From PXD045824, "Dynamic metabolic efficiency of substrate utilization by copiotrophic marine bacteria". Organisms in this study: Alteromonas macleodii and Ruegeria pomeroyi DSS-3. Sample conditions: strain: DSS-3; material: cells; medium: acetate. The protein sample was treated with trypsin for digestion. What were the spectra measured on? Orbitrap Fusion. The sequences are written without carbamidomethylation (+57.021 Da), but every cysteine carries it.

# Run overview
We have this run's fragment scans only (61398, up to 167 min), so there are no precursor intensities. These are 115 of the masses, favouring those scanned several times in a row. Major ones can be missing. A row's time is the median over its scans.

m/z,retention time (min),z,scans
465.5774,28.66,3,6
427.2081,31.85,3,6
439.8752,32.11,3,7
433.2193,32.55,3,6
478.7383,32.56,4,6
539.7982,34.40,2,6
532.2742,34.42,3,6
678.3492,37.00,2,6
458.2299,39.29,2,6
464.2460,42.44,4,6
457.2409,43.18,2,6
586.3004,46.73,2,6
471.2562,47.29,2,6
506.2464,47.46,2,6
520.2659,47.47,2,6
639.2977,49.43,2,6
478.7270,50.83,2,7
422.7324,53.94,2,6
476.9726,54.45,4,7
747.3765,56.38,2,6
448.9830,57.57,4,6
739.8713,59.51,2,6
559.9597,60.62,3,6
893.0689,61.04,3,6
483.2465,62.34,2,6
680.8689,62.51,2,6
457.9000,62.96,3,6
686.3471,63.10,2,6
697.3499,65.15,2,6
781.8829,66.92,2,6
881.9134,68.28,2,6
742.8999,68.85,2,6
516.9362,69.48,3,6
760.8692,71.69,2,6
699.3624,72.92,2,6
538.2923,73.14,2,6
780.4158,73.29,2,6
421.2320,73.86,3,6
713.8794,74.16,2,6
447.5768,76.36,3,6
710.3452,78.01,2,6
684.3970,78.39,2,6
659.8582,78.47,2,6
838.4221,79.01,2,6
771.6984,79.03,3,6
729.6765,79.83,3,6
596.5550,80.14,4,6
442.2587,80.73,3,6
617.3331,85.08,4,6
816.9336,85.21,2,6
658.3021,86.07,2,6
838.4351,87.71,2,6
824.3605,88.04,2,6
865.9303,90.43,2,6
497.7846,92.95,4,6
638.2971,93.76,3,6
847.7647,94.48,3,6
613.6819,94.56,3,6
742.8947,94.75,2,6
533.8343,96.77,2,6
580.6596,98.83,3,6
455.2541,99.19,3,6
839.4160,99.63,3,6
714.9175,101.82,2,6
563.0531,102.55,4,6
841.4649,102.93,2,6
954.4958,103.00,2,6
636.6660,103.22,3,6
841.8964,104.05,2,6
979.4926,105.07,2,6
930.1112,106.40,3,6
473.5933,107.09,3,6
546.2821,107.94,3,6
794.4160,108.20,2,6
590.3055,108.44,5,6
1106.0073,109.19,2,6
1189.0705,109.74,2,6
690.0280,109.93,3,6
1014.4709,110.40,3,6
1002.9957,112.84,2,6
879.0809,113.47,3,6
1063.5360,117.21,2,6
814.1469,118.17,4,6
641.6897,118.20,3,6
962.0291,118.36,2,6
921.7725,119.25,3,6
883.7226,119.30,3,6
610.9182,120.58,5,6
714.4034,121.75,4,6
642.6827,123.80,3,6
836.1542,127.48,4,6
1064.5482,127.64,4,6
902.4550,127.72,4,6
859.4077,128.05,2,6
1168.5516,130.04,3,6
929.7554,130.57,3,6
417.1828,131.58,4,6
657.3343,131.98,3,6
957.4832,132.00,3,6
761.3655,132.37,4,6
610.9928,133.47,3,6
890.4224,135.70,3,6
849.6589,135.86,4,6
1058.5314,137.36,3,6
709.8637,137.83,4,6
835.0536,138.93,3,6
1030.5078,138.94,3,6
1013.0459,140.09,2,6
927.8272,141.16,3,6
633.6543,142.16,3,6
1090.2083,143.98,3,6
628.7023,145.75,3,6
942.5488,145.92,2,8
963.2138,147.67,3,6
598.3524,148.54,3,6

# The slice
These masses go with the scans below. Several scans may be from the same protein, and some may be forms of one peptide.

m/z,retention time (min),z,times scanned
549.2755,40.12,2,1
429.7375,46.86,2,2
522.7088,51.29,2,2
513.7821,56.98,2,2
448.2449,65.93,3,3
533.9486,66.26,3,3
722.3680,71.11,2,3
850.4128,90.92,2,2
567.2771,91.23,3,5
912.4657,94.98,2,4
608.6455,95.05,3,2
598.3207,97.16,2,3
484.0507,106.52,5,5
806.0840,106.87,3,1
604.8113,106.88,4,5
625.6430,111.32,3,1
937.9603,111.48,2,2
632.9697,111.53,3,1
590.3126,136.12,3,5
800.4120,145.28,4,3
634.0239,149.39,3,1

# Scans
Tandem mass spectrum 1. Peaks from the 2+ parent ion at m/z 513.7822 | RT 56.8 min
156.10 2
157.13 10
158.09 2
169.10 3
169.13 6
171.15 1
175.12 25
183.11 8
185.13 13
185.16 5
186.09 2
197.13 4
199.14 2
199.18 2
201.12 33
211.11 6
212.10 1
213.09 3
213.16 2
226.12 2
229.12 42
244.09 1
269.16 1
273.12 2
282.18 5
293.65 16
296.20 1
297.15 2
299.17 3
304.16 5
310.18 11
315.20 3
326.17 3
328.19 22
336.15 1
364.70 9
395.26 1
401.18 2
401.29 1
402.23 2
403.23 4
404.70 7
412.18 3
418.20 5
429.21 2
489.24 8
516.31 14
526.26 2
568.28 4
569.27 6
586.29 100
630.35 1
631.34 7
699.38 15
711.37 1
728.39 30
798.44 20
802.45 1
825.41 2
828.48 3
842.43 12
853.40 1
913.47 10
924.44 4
Top hit: EVVIPAGADR - 99%
Source protein: NADH-quinone oxidoreductase subunit H (nuoH, Q5LPS7)
Ions assigned:
  175.12 y1
  418.20 y4
  489.24 y5
  586.29 y6
  293.65 y6^2
  699.38 y7
  798.44 y8
  229.12 b2
  328.19 b3
  158.09 y1-NH3
  273.12 y2-NH3
  401.18 y4-NH3
  568.28 y6-H2O
  569.27 y6-NH3
  211.11 b2-H2O
  310.18 b3-H2O
  201.12 a2
  169.10 internal PA
  171.15 internal VV-CO
  185.16 internal VI-CO
  199.14 internal VV
  213.16 internal VI
  226.12 internal PAG
  244.09 internal GAD
  282.18 internal IPA
  297.15 internal PAGA
  412.18 internal PAGAD
Probably co-isolated: PVVVVESPAK [z=2] - b2 197.13, b3 296.20, y3 315.20, b4 395.26, y4 402.23, y6 630.35, y8 828.48

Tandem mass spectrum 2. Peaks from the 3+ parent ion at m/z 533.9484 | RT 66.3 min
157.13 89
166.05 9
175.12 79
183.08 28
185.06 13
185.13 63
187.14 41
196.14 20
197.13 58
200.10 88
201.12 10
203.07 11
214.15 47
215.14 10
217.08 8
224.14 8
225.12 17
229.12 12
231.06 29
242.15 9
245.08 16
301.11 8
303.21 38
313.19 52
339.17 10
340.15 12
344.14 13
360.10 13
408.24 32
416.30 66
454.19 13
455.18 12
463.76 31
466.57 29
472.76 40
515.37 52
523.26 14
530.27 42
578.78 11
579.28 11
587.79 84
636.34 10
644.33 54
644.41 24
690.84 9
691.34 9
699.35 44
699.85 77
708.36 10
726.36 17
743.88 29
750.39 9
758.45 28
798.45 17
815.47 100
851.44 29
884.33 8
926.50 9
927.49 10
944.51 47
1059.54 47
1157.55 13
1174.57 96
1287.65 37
Top hit: IAQIDDEGNEVLKR - 99%
Source protein: DNA-directed RNA polymerase subunit beta' (rpoC, Q5LMQ6)
Ions assigned:
  175.12 y1
  303.21 y2
  416.30 y3
  515.37 y4
  644.41 y5
  758.45 y6
  815.47 y7
  408.24 y7^2
  944.51 y8
  472.76 y8^2
  1059.54 y9
  530.27 y9^2
  1174.57 y10
  587.79 y10^2
  1287.65 y11
  644.33 y11^2
  708.36 y12^2
  743.88 y13^2
  185.13 b2
  313.19 b3
  798.45 y7-NH3
  926.50 y8-H2O
  927.49 y8-NH3
  463.76 y8-H2O^2
  1157.55 y10-NH3
  578.78 y10-H2O^2
  579.28 y10-NH3^2
  699.35 y12-H2O^2
  699.85 y12-NH3^2
  157.13 a2
  200.10 internal AQ
  201.12 internal ID-CO
  203.07 internal DD-CO
  214.15 internal QI-CO
  217.08 internal DE-CO
  229.12 internal ID
  231.06 internal DD
  242.15 internal QI
  245.08 internal DE
  301.11 internal EGN
  344.14 internal IDD
  360.10 internal DDE

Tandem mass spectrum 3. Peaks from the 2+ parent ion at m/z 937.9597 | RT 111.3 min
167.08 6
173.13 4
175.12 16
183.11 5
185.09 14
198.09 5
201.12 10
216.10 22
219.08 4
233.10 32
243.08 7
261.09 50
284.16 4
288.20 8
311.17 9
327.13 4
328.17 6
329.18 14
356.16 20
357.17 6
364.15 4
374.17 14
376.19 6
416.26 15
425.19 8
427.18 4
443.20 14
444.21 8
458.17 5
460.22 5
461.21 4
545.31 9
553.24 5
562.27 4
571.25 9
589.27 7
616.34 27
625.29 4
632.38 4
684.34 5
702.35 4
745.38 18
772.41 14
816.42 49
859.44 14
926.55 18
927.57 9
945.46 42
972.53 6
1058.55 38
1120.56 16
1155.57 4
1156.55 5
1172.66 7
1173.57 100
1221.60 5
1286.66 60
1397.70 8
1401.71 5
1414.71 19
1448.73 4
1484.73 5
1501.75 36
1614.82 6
Top hit: EMLSQIDLEAEAEQLR - 99%
Source protein: DNA-directed RNA polymerase subunit beta' (rpoC, Q5LMQ6)
Ions assigned:
  175.12 y1
  288.20 y2
  416.26 y3
  545.31 y4
  616.34 y5
  745.38 y6
  816.42 y7
  945.46 y8
  1058.55 y9
  1173.57 y10
  1286.66 y11
  1414.71 y12
  1501.75 y13
  1614.82 y14
  261.09 b2
  374.17 b3
  461.21 b4
  589.27 b5
  702.35 b6
  1155.57 y10-H2O
  1156.55 y10-NH3
  1397.70 y12-NH3
  1484.73 y13-NH3
  243.08 b2-H2O
  356.16 b3-H2O
  443.20 b4-H2O
  571.25 b5-H2O
  684.34 b6-H2O
  233.10 a2
  173.13 internal LS-CO
  183.11 internal LS-H2O
  198.09 internal SQ-H2O
  201.12 internal LS
  216.10 internal SQ
  311.17 internal LSQ-H2O
  329.18 internal LSQ
  357.17 internal QID
  444.21 internal SQID
  460.22 internal MLSQ
Probably co-isolated: DMQTNDLSLSPLWSNR [z=2] - y3 376.19, y4 562.27, y6 772.41, y7 859.44, y8 972.53, y12 1401.71

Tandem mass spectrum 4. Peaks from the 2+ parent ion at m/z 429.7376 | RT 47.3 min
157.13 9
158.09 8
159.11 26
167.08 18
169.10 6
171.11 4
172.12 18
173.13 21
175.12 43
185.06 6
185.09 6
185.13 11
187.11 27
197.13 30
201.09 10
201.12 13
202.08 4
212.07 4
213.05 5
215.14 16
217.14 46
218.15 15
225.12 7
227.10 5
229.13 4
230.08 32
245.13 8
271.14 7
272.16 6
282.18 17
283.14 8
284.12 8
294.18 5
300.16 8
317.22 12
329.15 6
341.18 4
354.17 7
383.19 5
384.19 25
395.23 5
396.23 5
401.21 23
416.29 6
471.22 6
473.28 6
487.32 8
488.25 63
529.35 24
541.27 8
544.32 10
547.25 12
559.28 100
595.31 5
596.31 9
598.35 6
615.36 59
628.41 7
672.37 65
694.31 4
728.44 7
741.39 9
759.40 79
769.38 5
Top hit: VSLASPER - 99%
Source protein: DNA-directed RNA polymerase subunit beta' (rpoC, Q5LMQ6)
Ions assigned:
  175.12 y1
  401.21 y3
  488.25 y4
  559.28 y5
  672.37 y6
  759.40 y7
  187.11 b2
  158.09 y1-NH3
  384.19 y3-NH3
  471.22 y4-NH3
  541.27 y5-H2O
  271.14 y5-H2O^2
  741.39 y7-H2O
  169.10 b2-H2O
  282.18 b3-H2O
  159.11 a2
  157.13 internal LA-CO
  167.08 internal SP-H2O
  173.13 internal SL-CO
  185.09 internal SP
  185.13 internal LA
  201.12 internal SL
  227.10 internal PE
  272.16 internal SLA

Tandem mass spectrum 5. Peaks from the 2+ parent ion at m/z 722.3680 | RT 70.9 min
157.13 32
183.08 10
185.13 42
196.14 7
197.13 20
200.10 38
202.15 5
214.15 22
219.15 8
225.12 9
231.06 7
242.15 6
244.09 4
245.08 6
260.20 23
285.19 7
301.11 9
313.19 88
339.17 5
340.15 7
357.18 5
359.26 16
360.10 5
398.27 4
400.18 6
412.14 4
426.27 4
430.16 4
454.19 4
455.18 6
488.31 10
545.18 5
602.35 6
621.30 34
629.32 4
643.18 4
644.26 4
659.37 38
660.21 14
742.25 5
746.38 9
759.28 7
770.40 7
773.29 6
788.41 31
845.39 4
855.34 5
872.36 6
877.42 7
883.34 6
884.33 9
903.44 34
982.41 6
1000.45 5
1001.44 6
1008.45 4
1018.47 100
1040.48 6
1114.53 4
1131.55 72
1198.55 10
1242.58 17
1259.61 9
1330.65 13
Against scan 2, this peptide measures about 156.10 Da lighter. Recurring here: scan 2's b2 and b3. Moved by the same mass: scan 2's y3 to 260.20 (y2 here), y4 to 359.26 (y3 here), y5 to 488.31 (y4 here), y6 to 602.35 (y5 here), y7 to 659.37 (y6 here).
Top hit: IAQIDDEGNEVLK - 99%
Source protein: DNA-directed RNA polymerase subunit beta' (rpoC, Q5LMQ6)
Ions assigned:
  260.20 y2
  359.26 y3
  488.31 y4
  602.35 y5
  659.37 y6
  788.41 y7
  903.44 y8
  1018.47 y9
  1131.55 y10
  1259.61 y11
  1330.65 y12
  185.13 b2
  313.19 b3
  426.27 b4
  770.40 y7-H2O
  1000.45 y9-H2O
  1001.44 y9-NH3
  1114.53 y10-NH3
  1242.58 y11-NH3
  621.30 y11-H2O^2
  157.13 a2
  285.19 a3
  398.27 a4
  200.10 internal AQ
  214.15 internal QI-CO
  231.06 internal DD
  242.15 internal QI
  244.09 internal NE
  245.08 internal DE
  301.11 internal EGN
  357.18 internal QID
  360.10 internal DDE
  400.18 internal GNEV
  430.16 internal EGNE
Probably co-isolated: FVGTYMGSAEVQR [z=2] - y7 746.38, y8 877.42, y9 1040.48, y11 1198.55

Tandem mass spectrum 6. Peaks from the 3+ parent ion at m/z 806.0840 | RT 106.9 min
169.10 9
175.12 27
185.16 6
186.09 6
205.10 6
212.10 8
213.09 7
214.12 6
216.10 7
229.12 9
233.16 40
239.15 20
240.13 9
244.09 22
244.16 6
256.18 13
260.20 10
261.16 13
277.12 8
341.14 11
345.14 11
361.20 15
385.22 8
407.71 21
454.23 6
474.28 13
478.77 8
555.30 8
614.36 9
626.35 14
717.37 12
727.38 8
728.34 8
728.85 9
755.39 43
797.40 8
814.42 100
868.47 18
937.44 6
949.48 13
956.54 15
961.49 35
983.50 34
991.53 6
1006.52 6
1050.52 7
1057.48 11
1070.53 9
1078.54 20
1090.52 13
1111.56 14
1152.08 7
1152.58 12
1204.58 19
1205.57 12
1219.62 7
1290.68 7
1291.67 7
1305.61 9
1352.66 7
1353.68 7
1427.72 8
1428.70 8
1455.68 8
Top hit: IFGSIDEVQHALDAGEVHLHTK - 90%
Source protein: DNA-directed RNA polymerase subunit beta' (rpoC, Q5LMQ6)
Ions assigned:
  385.22 y3
  991.53 y9
  1219.62 y11
  1290.68 y12
  1427.72 y13
  1006.52 y18^2
  1078.54 y20^2
  1152.08 y21^2
  261.16 b2
  233.16 a2
  1152.58 y21^2 iso1
  1291.67 y12 iso1
Probably co-isolated: VRPMAAEIDQTNEFPNELWR [z=3] - y1 175.12, b2 256.18, y2 361.20, y3 474.28, b6 626.35, b7 755.39, y6 814.42, b8 868.47, y7 961.49, b9 983.50, y8 1090.52, b10 1111.56, y9 1204.58, b13 1455.68

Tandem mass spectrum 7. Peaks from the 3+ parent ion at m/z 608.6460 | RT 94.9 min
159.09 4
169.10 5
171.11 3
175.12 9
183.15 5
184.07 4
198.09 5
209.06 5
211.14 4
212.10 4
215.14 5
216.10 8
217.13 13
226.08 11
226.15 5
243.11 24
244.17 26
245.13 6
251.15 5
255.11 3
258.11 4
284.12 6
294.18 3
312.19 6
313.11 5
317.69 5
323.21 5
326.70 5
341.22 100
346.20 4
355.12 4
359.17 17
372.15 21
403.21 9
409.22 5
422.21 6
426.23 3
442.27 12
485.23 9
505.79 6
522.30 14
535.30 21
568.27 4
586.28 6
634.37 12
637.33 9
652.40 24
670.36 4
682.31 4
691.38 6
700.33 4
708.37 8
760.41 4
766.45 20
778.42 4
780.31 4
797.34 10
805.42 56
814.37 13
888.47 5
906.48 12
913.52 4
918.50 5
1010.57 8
Top hit: NQELTNNPFNPLTPPK - 99%
Source protein: DNA-directed RNA polymerase subunit beta' (rpoC, Q5LMQ6)
Ions assigned:
  244.17 y2
  341.22 y3
  171.11 y3^2
  442.27 y4
  652.40 y6
  326.70 y6^2
  766.45 y7
  913.52 y8
  1010.57 y9
  505.79 y9^2
  670.36 y12^2
  243.11 b2
  372.15 b3
  485.23 b4
  586.28 b5
  700.33 b6
  814.37 b7
  226.15 y2-H2O
  323.21 y3-H2O
  226.08 b2-NH3
  355.12 b3-NH3
  568.27 b5-H2O
  682.31 b6-H2O
  797.34 b7-NH3
  183.15 internal PL-CO
  198.09 internal TN-H2O
  211.14 internal PL
  212.10 internal NP
  215.14 internal LT
  216.10 internal TN
  217.13 internal PF-CO
  245.13 internal PF
  258.11 internal QE
  294.18 internal PLT-H2O
  312.19 internal PLT
  359.17 internal NPF
  426.23 internal NPLT
Probably co-isolated: HLGNLVGSQLPADLYAR [z=3] - y1 175.12, b2 251.15, y3 409.22, b4 422.21, y4 522.30, b5 535.30, b6 634.37, y5 637.33, b7 691.38, y6 708.37, b8 778.42, y7 805.42, b9 906.48, y8 918.50

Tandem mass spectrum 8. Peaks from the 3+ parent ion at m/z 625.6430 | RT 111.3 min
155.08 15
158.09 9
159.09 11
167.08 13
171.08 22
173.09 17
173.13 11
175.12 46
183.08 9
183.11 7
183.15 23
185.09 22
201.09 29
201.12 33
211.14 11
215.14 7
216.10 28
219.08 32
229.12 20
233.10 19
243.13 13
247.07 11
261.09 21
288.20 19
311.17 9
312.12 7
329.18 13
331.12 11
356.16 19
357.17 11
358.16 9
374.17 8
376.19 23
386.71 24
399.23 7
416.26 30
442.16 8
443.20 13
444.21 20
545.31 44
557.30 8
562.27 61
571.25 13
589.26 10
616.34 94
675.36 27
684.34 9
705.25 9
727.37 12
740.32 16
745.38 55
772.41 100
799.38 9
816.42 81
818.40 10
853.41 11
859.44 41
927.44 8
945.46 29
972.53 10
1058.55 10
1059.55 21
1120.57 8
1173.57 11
The same neutral mass as scan 3, at another charge and at about the same time. Recurring here: that scan's y3, y4, y5, y6, y7, y8, y9 and y10.
Top hit: EMLSQIDLEAEAEQLR - 99%
Source protein: DNA-directed RNA polymerase subunit beta' (rpoC, Q5LMQ6)
Ions assigned:
  175.12 y1
  288.20 y2
  416.26 y3
  545.31 y4
  616.34 y5
  745.38 y6
  816.42 y7
  945.46 y8
  1058.55 y9
  1173.57 y10
  261.09 b2
  374.17 b3
  589.26 b5
  158.09 y1-NH3
  399.23 y3-NH3
  727.37 y6-H2O
  356.16 b3-H2O
  443.20 b4-H2O
  571.25 b5-H2O
  684.34 b6-H2O
  233.10 a2
  173.09 internal EA-CO
  173.13 internal LS-CO
  183.08 internal EA-H2O
  183.11 internal LS-H2O
  201.09 internal EA
  201.12 internal LS
  215.14 internal LE-CO
  216.10 internal SQ
  229.12 internal ID
  243.13 internal LE
  311.17 internal LSQ-H2O
  329.18 internal LSQ
  357.17 internal QID
  358.16 internal DLE
  444.21 internal SQID
Probably co-isolated: DMQTNDLSLSPLWSNR [z=3] - b2 247.07, y3 376.19, y4 562.27, y5 675.36, b6 705.25, y6 772.41, y7 859.44, y8 972.53, y9 1059.55

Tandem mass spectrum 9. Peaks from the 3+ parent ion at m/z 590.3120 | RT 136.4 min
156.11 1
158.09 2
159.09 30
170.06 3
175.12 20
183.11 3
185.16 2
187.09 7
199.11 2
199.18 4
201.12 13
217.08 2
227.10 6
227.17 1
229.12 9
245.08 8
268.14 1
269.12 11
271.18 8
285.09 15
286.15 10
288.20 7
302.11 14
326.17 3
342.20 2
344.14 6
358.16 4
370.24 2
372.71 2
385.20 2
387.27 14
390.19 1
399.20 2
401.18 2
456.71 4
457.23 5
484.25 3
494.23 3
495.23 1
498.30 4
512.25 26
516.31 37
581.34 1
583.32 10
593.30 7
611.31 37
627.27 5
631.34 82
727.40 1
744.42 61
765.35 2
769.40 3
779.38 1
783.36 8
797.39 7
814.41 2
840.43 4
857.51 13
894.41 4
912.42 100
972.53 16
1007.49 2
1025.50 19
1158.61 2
Top hit: ERPEVWDILDEVIR - 99%
Source protein: DNA-directed RNA polymerase subunit beta' (rpoC, Q5LMQ6)
Ions assigned:
  175.12 y1
  288.20 y2
  387.27 y3
  516.31 y4
  631.34 y5
  744.42 y6
  372.71 y6^2
  857.51 y7
  972.53 y8
  1158.61 y9
  286.15 b2
  512.25 b4
  611.31 b5
  797.39 b6
  399.20 b6^2
  912.42 b7
  456.71 b7^2
  1025.50 b8
  158.09 y1-NH3
  271.18 y2-NH3
  370.24 y3-NH3
  498.30 y4-H2O
  727.40 y6-NH3
  268.14 b2-H2O
  269.12 b2-NH3
  494.23 b4-H2O
  593.30 b5-H2O
  779.38 b6-H2O
  390.19 b6-H2O^2
  894.41 b7-H2O
  1007.49 b8-H2O
  484.25 a4
  583.32 a5
  769.40 a6
  199.11 internal PE-CO
  199.18 internal IL-CO
  201.12 internal EV-CO
  217.08 internal DE-CO
  227.10 internal PE
  227.17 internal IL
  229.12 internal EV
  245.08 internal DE
  302.11 internal WD
  326.17 internal PEV
  342.20 internal DIL
  344.14 internal DEV
  358.16 internal LDE
  401.18 internal VWD
  457.23 internal DILD
  627.27 internal PEVWD
  159.09 Imm-W

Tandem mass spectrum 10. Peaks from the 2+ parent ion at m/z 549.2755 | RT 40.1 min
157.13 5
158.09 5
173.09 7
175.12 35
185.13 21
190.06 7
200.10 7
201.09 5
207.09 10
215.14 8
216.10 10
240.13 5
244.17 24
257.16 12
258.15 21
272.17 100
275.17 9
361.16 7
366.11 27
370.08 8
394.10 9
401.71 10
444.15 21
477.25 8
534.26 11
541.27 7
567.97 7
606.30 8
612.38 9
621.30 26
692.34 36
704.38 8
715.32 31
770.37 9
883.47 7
Top hit: no reliable match

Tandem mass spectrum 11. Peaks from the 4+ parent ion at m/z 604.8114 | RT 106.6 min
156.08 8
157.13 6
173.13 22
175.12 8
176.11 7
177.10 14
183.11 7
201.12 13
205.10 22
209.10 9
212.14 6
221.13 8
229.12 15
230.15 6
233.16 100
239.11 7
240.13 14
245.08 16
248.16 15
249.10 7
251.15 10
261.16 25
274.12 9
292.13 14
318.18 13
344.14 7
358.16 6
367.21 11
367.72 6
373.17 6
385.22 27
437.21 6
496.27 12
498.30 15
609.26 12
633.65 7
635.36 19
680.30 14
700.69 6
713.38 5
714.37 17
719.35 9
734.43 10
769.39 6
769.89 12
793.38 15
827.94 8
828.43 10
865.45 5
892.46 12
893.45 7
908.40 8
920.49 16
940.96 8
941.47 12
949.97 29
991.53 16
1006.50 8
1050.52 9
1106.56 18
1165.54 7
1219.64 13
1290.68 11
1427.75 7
The same neutral mass as scan 6, at another charge and at about the same time. Shared peaks include scan 6's b2, y3, y9, y11, y12, y13 and y18^2.
Top hit: IFGSIDEVQHALDAGEVHLHTK - 99%
Source protein: DNA-directed RNA polymerase subunit beta' (rpoC, Q5LMQ6)
Ions assigned:
  248.16 y2
  385.22 y3
  498.30 y4
  635.36 y5
  734.43 y6
  367.72 y6^2
  920.49 y8
  991.53 y9
  496.27 y9^2
  1106.56 y10
  1219.64 y11
  1290.68 y12
  1427.75 y13
  714.37 y13^2
  827.94 y15^2
  892.46 y16^2
  949.97 y17^2
  633.65 y17^3
  1006.50 y18^2
  719.35 y20^3
  261.16 b2
  318.18 b3
  230.15 y2-H2O
  367.21 y3-H2O
  769.39 y14-H2O^2
  769.89 y14-NH3^2
  940.96 y17-H2O^2
  941.47 y17-NH3^2
  233.16 a2
  173.13 internal SI-CO
  177.10 internal FG-CO
  183.11 internal SI-H2O
  201.12 internal SI
  205.10 internal FG
  209.10 internal HA
  229.12 internal ID
  239.11 internal HT
  245.08 internal DE
  251.15 internal HL
  274.12 internal FGS-H2O
  292.13 internal FGS
  344.14 internal DEV
  358.16 internal IDE
  373.17 internal GSID
  437.21 internal HALD

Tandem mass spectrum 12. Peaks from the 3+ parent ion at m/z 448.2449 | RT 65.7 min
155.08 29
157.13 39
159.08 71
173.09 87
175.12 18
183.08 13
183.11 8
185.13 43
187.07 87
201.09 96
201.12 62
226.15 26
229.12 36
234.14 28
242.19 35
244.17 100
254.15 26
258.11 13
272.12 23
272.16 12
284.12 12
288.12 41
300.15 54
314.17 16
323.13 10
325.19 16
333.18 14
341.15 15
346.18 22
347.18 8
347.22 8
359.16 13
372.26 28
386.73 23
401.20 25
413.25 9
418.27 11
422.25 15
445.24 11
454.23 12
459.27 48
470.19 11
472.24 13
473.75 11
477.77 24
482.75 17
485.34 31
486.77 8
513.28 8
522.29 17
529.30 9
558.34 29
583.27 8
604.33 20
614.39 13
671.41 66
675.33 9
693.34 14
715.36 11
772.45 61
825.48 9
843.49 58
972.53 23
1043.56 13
Top hit: ADLAEATGELKPK - 99%
Source protein: DNA-directed RNA polymerase subunit beta' (rpoC, Q5LMQ6)
Ions assigned:
  244.17 y2
  372.26 y3
  485.34 y4
  614.39 y5
  671.41 y6
  772.45 y7
  386.73 y7^2
  843.49 y8
  422.25 y8^2
  972.53 y9
  486.77 y9^2
  1043.56 y10
  522.29 y10^2
  187.07 b2
  300.15 b3
  226.15 y2-H2O
  825.48 y8-H2O
  413.25 y8-H2O^2
  477.77 y9-H2O^2
  513.28 y10-H2O^2
  159.08 a2
  272.16 a3
  155.08 internal AT-H2O
  157.13 internal LA-CO
  173.09 internal AT
  183.08 internal AE-H2O
  185.13 internal LA
  201.09 internal AE
  201.12 internal DL-CO
  229.12 internal DL
  242.19 internal LK
  272.12 internal AEA
  288.12 internal TGE
  314.17 internal LAE
  359.16 internal EATG
  401.20 internal TGEL

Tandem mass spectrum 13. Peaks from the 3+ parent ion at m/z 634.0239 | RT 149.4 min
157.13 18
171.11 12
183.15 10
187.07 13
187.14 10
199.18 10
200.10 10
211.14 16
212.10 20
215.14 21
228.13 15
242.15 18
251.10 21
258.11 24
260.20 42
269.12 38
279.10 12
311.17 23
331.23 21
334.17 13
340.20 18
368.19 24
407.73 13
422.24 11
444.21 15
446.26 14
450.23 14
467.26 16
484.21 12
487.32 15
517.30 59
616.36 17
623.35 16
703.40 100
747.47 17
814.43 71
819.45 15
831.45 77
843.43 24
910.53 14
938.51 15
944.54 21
Top hit: GPNVVGVYGLLQSVADALK - 99%
Source protein: NADH-quinone oxidoreductase subunit H (nuoH, Q5LPS7)
Ions assigned:
  260.20 y2
  331.23 y3
  446.26 y4
  517.30 y5
  616.36 y6
  703.40 y7
  831.45 y8
  944.54 y9
  269.12 b3
  368.19 b4
  467.26 b5
  623.35 b7
  843.43 b9
  814.43 y8-NH3
  450.23 b5-NH3
  938.51 b10-H2O
  340.20 a4
  171.11 internal GL
  187.07 internal AD
  212.10 internal PN
  242.15 internal LQ
  258.11 internal ADA
  311.17 internal PNV

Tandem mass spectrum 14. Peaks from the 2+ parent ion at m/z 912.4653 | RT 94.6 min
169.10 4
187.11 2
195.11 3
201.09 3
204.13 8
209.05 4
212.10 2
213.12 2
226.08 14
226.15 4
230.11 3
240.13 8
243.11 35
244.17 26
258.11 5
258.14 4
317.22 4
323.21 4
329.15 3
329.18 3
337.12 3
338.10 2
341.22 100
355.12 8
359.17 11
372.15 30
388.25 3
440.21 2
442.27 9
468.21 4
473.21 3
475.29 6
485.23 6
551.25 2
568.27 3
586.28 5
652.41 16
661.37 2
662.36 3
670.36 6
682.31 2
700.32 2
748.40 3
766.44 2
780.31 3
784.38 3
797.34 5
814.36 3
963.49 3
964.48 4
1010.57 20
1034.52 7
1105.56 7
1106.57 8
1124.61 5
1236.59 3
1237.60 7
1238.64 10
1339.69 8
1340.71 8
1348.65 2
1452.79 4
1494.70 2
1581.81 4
The same neutral mass as scan 7, in a different charge state and at about the same time. Shared peaks include that scan's b7, y2, y3, y4, y6, y7, y9 and y12^2.
Top hit: NQELTNNPFNPLTPPK - 99%
Source protein: DNA-directed RNA polymerase subunit beta' (rpoC, Q5LMQ6)
Ions assigned:
  244.17 y2
  341.22 y3
  442.27 y4
  652.41 y6
  766.44 y7
  1010.57 y9
  1124.61 y10
  1238.64 y11
  1339.69 y12
  670.36 y12^2
  1452.79 y13
  1581.81 y14
  243.11 b2
  372.15 b3
  485.23 b4
  586.28 b5
  700.32 b6
  814.36 b7
  226.15 y2-H2O
  323.21 y3-H2O
  226.08 b2-NH3
  355.12 b3-NH3
  468.21 b4-NH3
  568.27 b5-H2O
  682.31 b6-H2O
  797.34 b7-NH3
  195.11 internal PP
  212.10 internal NP
  230.11 internal QE-CO
  258.11 internal QE
  359.17 internal NPF
  473.21 internal NNPF
Probably co-isolated: VSAAEQMAANTSWSALGK [z=2] - b2 187.11, y2 204.13, b3 258.14, y3 317.22, b4 329.18, y4 388.25, y5 475.29, y6 661.37, y7 748.40, y9 963.49, y10 1034.52, y11 1105.56, y12 1236.59

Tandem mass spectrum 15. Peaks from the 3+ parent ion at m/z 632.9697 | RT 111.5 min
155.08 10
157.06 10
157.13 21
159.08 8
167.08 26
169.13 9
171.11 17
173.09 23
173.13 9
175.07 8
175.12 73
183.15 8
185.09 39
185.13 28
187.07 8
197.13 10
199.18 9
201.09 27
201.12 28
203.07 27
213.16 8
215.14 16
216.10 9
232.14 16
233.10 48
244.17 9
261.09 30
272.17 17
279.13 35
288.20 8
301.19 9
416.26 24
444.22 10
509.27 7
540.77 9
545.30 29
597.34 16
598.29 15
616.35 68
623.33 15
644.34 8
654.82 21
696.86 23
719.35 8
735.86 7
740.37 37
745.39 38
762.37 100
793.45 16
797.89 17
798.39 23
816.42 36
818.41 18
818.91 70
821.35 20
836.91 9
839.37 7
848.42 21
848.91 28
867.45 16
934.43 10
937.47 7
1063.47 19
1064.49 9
Compared with scan 8, this peptide measures about 21.98 Da heavier. The peaks in common include scan 8's b2, y1, y2, y3, y4, y5, y6 and y7.
Top hit: EMLSQIDLEAEAEQLR with a sodium ion in place of a proton (+21.982 Da) (unlocalised) - 90%
Source protein: DNA-directed RNA polymerase subunit beta' (rpoC, Q5LMQ6)
Ions assigned:
  175.12 y1
  288.20 y2
  416.26 y3
  545.30 y4
  616.35 y5
  745.39 y6
  816.42 y7
  540.77 y9^2
  598.29 y10^2
  654.82 y11^2
  762.37 y13^2
  818.91 y14^2
  261.09 b2
  1063.47 b9-H2O
  233.10 a2
  173.09 internal AE-CO
  173.13 internal LS-CO
  201.09 internal AE
  201.12 internal LS
  216.10 internal SQ

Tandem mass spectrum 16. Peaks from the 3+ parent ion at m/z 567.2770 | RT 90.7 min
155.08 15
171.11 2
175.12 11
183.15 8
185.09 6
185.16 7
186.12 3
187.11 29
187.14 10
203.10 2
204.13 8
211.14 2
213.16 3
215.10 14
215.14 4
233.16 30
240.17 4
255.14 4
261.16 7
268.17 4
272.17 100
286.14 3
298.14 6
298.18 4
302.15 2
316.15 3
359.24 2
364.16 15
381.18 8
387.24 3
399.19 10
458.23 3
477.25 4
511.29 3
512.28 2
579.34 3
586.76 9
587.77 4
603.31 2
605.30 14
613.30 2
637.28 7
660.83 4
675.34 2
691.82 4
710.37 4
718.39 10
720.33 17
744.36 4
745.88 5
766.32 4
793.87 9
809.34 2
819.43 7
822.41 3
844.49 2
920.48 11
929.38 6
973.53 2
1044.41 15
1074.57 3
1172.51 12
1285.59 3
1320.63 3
Top hit: IFGPIKDYECLCGK - 99%
Source protein: DNA-directed RNA polymerase subunit beta' (rpoC, Q5LMQ6)
Ions assigned:
  204.13 y2
  364.16 y3
  477.25 y4
  637.28 y5
  766.32 y6
  929.38 y7
  1044.41 y8
  1172.51 y9
  586.76 y9^2
  1285.59 y10
  691.82 y11^2
  720.33 y12^2
  793.87 y13^2
  261.16 b2
  186.12 y2-H2O
  187.11 y2-NH3
  233.16 a2
  268.17 internal GPI
  302.15 internal FGP

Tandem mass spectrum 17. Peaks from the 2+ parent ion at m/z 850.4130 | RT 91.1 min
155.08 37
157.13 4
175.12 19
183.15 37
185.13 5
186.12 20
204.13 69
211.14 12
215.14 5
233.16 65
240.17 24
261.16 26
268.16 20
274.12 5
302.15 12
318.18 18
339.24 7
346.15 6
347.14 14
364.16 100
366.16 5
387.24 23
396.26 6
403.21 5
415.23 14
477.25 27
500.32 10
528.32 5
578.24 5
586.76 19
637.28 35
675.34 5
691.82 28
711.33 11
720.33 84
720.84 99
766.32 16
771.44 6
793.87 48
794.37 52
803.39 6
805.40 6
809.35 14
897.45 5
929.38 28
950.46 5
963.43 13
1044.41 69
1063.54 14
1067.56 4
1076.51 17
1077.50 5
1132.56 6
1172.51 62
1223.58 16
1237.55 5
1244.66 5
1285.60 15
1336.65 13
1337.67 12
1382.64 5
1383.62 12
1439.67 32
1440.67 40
The same neutral mass as scan 16, at another charge and at about the same time. The peaks in common include scan 16's y7, y8, y9, y9^2, y10, y11^2, y12^2 and y13^2.
Top hit: IFGPIKDYECLCGK - 99%
Source protein: DNA-directed RNA polymerase subunit beta' (rpoC, Q5LMQ6)
Ions assigned:
  204.13 y2
  364.16 y3
  477.25 y4
  637.28 y5
  766.32 y6
  929.38 y7
  1044.41 y8
  1172.51 y9
  586.76 y9^2
  1285.60 y10
  1382.64 y11
  691.82 y11^2
  1439.67 y12
  720.33 y12^2
  793.87 y13^2
  261.16 b2
  318.18 b3
  415.23 b4
  528.32 b5
  771.44 b7
  1063.54 b9
  1223.58 b10
  1336.65 b11
  186.12 y2-H2O
  346.15 y3-H2O
  347.14 y3-NH3
  578.24 y9-NH3^2
  711.33 y12-H2O^2
  233.16 a2
  387.24 a4
  500.32 a5
  155.08 internal GP
  183.15 internal PI-CO
  211.14 internal PI
  268.16 internal GPI
  274.12 internal CL
  302.15 internal FGP
  339.24 internal PIK
  396.26 internal GPIK
  720.84 y12^2 iso1
  794.37 y13^2 iso1
  1440.67 y12 iso1

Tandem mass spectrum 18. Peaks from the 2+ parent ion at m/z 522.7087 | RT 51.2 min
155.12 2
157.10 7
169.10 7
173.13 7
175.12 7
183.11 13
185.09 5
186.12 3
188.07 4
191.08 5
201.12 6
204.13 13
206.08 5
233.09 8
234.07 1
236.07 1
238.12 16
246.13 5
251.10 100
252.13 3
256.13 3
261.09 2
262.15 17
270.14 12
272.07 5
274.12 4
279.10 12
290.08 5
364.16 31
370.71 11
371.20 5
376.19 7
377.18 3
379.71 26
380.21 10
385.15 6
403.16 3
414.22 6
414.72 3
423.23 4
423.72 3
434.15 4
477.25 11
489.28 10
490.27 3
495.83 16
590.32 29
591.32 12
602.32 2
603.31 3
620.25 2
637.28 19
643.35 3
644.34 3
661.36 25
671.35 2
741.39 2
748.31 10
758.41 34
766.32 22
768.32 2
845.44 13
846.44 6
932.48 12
Relative to scan 16, the neutral mass is about 655.41 Da lighter. The peaks in common include scan 16's y2, y3, y4, y5 and y6.
Top hit: DYECLCGK - 99%
Source protein: DNA-directed RNA polymerase subunit beta' (rpoC, Q5LMQ6)
Ions assigned:
  204.13 y2
  364.16 y3
  477.25 y4
  637.28 y5
  766.32 y6
  279.10 b2
  186.12 y2-H2O
  620.25 y5-NH3
  748.31 y6-H2O
  261.09 b2-H2O
  251.10 a2
  385.15 internal ECL-H2O
  403.16 internal ECL
  434.15 internal CLC
Probably co-isolated: LSSPATLNSR [z=2] - y1 175.12, b2 201.12, y2 262.15, y3 376.19, y4 489.28, y5 590.32, y6 661.36, y7 758.41, y8 845.44, y9 932.48

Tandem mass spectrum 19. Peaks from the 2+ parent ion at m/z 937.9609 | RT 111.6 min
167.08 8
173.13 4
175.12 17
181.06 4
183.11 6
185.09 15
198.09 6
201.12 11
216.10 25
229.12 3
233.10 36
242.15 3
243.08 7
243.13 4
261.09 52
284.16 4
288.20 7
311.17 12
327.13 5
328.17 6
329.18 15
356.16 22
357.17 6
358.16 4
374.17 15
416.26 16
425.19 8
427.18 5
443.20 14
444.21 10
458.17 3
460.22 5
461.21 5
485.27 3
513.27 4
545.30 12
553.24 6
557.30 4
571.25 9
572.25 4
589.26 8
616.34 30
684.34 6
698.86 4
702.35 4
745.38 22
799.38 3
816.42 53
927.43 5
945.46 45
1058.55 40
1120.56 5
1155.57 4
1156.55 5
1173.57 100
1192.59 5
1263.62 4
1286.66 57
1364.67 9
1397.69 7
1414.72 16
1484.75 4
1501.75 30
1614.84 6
The same neutral mass as scan 8, at another charge and at about the same time. The peaks in common include scan 8's y3, y4, y5, y6, y7, y8, y9 and y10.
Top hit: EMLSQIDLEAEAEQLR - 99%
Source protein: DNA-directed RNA polymerase subunit beta' (rpoC, Q5LMQ6)
Ions assigned:
  175.12 y1
  288.20 y2
  416.26 y3
  545.30 y4
  616.34 y5
  745.38 y6
  816.42 y7
  945.46 y8
  1058.55 y9
  1173.57 y10
  1286.66 y11
  1414.72 y12
  1501.75 y13
  1614.84 y14
  261.09 b2
  374.17 b3
  461.21 b4
  589.26 b5
  702.35 b6
  1155.57 y10-H2O
  1156.55 y10-NH3
  1397.69 y12-NH3
  698.86 y12-H2O^2
  243.08 b2-H2O
  356.16 b3-H2O
  443.20 b4-H2O
  571.25 b5-H2O
  684.34 b6-H2O
  233.10 a2
  173.13 internal LS-CO
  183.11 internal LS-H2O
  198.09 internal SQ-H2O
  201.12 internal LS
  216.10 internal SQ
  229.12 internal ID
  242.15 internal QI
  243.13 internal LE
  311.17 internal LSQ-H2O
  329.18 internal LSQ
  357.17 internal QID
  358.16 internal DLE
  444.21 internal SQID
  460.22 internal MLSQ

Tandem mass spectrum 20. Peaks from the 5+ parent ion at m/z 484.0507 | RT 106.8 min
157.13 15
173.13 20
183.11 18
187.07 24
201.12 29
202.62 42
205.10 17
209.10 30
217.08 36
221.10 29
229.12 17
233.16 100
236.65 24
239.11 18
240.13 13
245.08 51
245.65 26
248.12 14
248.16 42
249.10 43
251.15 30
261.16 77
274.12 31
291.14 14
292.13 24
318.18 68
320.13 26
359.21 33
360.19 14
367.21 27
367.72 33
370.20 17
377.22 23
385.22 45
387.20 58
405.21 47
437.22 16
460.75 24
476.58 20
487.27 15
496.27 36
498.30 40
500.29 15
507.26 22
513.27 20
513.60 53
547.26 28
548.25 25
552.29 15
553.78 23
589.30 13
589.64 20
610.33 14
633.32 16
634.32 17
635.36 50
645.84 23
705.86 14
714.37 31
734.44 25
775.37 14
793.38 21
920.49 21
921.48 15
The same neutral mass as scan 11, in a different charge state and at about the same time. Shared peaks include that scan's y3, y4, y5, y6, y6^2, y8, y9^2 and y13^2.
Top hit: IFGSIDEVQHALDAGEVHLHTK - 99%
Source protein: DNA-directed RNA polymerase subunit beta' (rpoC, Q5LMQ6)
Ions assigned:
  248.16 y2
  385.22 y3
  498.30 y4
  635.36 y5
  734.44 y6
  367.72 y6^2
  920.49 y8
  460.75 y8^2
  496.27 y9^2
  553.78 y10^2
  645.84 y12^2
  714.37 y13^2
  476.58 y13^3
  552.29 y15^3
  261.16 b2
  318.18 b3
  405.21 b4
  633.32 b6
  367.21 y3-H2O
  359.21 y6-NH3^2
  487.27 y9-H2O^2
  705.86 y13-NH3^2
  387.20 b4-H2O
  500.29 b5-H2O
  233.16 a2
  377.22 a4
  173.13 internal SI-CO
  183.11 internal SI-H2O
  187.07 internal DA
  201.12 internal SI
  205.10 internal FG
  209.10 internal HA
  217.08 internal DE-CO
  221.10 internal HT-H2O
  229.12 internal ID
  239.11 internal HT
  245.08 internal DE
  251.15 internal HL
  274.12 internal FGS-H2O
  292.13 internal FGS
  437.22 internal HALD

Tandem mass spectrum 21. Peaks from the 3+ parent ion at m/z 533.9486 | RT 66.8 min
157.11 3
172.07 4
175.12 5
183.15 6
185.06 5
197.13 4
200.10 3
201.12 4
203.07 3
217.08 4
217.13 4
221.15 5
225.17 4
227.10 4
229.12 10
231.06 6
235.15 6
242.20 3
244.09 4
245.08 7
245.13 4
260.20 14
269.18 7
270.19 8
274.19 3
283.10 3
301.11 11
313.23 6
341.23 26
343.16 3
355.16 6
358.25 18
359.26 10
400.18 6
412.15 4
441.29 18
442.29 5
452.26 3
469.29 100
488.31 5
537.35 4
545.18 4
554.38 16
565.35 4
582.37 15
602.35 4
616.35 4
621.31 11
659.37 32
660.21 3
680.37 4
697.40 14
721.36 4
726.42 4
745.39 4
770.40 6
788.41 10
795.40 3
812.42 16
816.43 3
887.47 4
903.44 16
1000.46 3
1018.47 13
Compared with scan 5, this peptide measures about 156.10 Da heavier. The peaks in common include scan 5's y2, y3, y4, y5, y6, y7, y8 and y9. Shifted by that mass: that scan's b2 to 341.23 (b3 here), b3 to 469.29 (b4 here), b4 to 582.37 (b5 here).
Top hit: RIAQIDDEGNEVLK - 99%
Source protein: DNA-directed RNA polymerase subunit beta' (rpoC, Q5LMQ6)
Ions assigned:
  260.20 y2
  359.26 y3
  488.31 y4
  602.35 y5
  659.37 y6
  788.41 y7
  903.44 y8
  1018.47 y9
  270.19 b2
  341.23 b3
  469.29 b4
  235.15 b4^2
  582.37 b5
  697.40 b6
  812.42 b7
  770.40 y7-H2O
  1000.46 y9-H2O
  452.26 b4-NH3
  565.35 b5-NH3
  680.37 b6-NH3
  795.40 b7-NH3
  242.20 a2
  313.23 a3
  441.29 a4
  554.38 a5
  172.07 internal GN
  200.10 internal AQ
  201.12 internal ID-CO
  203.07 internal DD-CO
  217.08 internal DE-CO
  229.12 internal ID
  231.06 internal DD
  244.09 internal NE
  245.08 internal DE
  283.10 internal EGN-H2O
  301.11 internal EGN
  343.16 internal NEV
  400.18 internal GNEV

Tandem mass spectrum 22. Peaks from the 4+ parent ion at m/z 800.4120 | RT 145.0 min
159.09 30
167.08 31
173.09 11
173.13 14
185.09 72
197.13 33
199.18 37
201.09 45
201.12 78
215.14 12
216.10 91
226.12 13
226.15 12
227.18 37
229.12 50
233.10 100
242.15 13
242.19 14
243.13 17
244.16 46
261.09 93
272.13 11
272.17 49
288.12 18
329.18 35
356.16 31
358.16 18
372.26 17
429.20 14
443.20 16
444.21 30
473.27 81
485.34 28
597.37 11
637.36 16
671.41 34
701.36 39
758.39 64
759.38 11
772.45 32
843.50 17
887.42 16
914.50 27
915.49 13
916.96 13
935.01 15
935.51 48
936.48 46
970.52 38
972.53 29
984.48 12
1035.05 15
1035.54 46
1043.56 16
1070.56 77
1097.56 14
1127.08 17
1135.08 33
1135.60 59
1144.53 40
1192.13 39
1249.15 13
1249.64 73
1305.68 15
Compared with scan 12, this peptide measures about 1855.91 Da heavier. Recurring here: scan 12's y2, y3, y4, y6, y7, y8, y9 and y10.
Top hit: EMLSQIDLEAEAEQLRADLAEATGELKPK - 99%
Source protein: DNA-directed RNA polymerase subunit beta' (rpoC, Q5LMQ6)
Ions assigned:
  244.16 y2
  372.26 y3
  485.34 y4
  671.41 y6
  772.45 y7
  843.50 y8
  972.53 y9
  1043.56 y10
  935.01 y17^2
  970.52 y18^2
  1035.05 y19^2
  1070.56 y20^2
  1135.08 y21^2
  1249.15 y23^2
  1305.68 y24^2
  261.09 b2
  226.15 y2-H2O
  597.37 y5-NH3
  356.16 b3-H2O
  443.20 b4-H2O
  233.10 a2
  272.13 internal AEA
  288.12 internal TGE
  329.18 internal LSQ
  358.16 internal DLE
  429.20 internal DLEA
  444.21 internal SQID

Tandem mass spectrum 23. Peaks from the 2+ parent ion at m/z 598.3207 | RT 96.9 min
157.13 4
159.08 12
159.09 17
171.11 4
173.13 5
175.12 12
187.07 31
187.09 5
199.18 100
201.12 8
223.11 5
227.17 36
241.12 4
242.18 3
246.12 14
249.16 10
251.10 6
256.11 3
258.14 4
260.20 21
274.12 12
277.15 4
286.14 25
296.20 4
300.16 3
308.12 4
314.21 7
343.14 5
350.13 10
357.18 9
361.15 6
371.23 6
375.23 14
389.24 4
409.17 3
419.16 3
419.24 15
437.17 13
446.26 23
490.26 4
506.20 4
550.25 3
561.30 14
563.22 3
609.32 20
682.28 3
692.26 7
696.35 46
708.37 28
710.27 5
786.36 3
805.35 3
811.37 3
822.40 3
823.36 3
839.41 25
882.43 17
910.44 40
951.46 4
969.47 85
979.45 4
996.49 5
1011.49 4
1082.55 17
Top hit: ILSWSYGEIK - 99%
Source protein: DNA-directed RNA polymerase subunit beta' (rpoC, Q5LMQ6)
Ions assigned:
  260.20 y2
  389.24 y3
  446.26 y4
  609.32 y5
  696.35 y6
  882.43 y7
  969.47 y8
  1082.55 y9
  227.17 b2
  314.21 b3
  242.18 y2-H2O
  371.23 y3-H2O
  951.46 y8-H2O
  296.20 b3-H2O
  199.18 a2
  173.13 internal LS-CO
  201.12 internal LS
  223.11 internal SY-CO
  246.12 internal SW-CO
  251.10 internal SY
  256.11 internal SW-H2O
  274.12 internal SW
  300.16 internal GEI
  308.12 internal SYG
  343.14 internal SWS-H2O
  350.13 internal YGE
  361.15 internal SWS
  437.17 internal SYGE
  159.09 Imm-W
Probably co-isolated: DAVAMFADTVR [z=2] - y1 175.12, b2 187.07, b3 286.14, b4 357.18, y3 375.23, y4 490.26, y5 561.30, y6 708.37, y7 839.41, y8 910.44

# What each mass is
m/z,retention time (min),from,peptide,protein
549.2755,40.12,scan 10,not assigned,-
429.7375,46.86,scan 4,VSLASPER,rpoC
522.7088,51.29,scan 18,DYECLCGK,rpoC
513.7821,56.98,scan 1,EVVIPAGADR,nuoH
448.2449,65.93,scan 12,ADLAEATGELKPK,rpoC
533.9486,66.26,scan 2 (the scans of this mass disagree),IAQIDDEGNEVLKR,rpoC
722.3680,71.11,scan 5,IAQIDDEGNEVLK,rpoC
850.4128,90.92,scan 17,IFGPIKDYECLCGK,rpoC
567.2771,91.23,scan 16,IFGPIKDYECLCGK,rpoC
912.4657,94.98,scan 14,NQELTNNPFNPLTPPK,rpoC
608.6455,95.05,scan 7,NQELTNNPFNPLTPPK,rpoC
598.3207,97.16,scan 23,ILSWSYGEIK,rpoC
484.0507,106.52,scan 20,IFGSIDEVQHALDAGEVHLHTK,rpoC
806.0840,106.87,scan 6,IFGSIDEVQHALDAGEVHLHTK,rpoC
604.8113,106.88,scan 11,IFGSIDEVQHALDAGEVHLHTK,rpoC
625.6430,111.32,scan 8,EMLSQIDLEAEAEQLR,rpoC
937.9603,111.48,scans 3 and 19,EMLSQIDLEAEAEQLR,rpoC
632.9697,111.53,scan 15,EMLSQIDLEAEAEQLR + a sodium ion in place of a proton (+21.982 Da) (site open),rpoC
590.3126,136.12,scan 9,ERPEVWDILDEVIR,rpoC
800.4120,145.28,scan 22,EMLSQIDLEAEAEQLRADLAEATGELKPK,rpoC
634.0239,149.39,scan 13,GPNVVGVYGLLQSVADALK,nuoH

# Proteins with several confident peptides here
- Scans 1 and 13: 2 peptides of NADH-quinone oxidoreductase subunit H (nuoH, Q5LPS7). These scans cover residues 49-67 and 72-81 of its 345 residues.
- Scans 2, 3, 4, 5, 6, 7, 8, 9, 11, 12, 14, 15, 16, 17, 18, 19, 20, 21, 22 and 23: 13 peptides of DNA-directed RNA polymerase subunit beta' (rpoC, Q5LMQ6). These scans cover residues 2-17, 24-41, 63-76, 190-218, 407-420, 529-550 and 554-568 of its 1413 residues.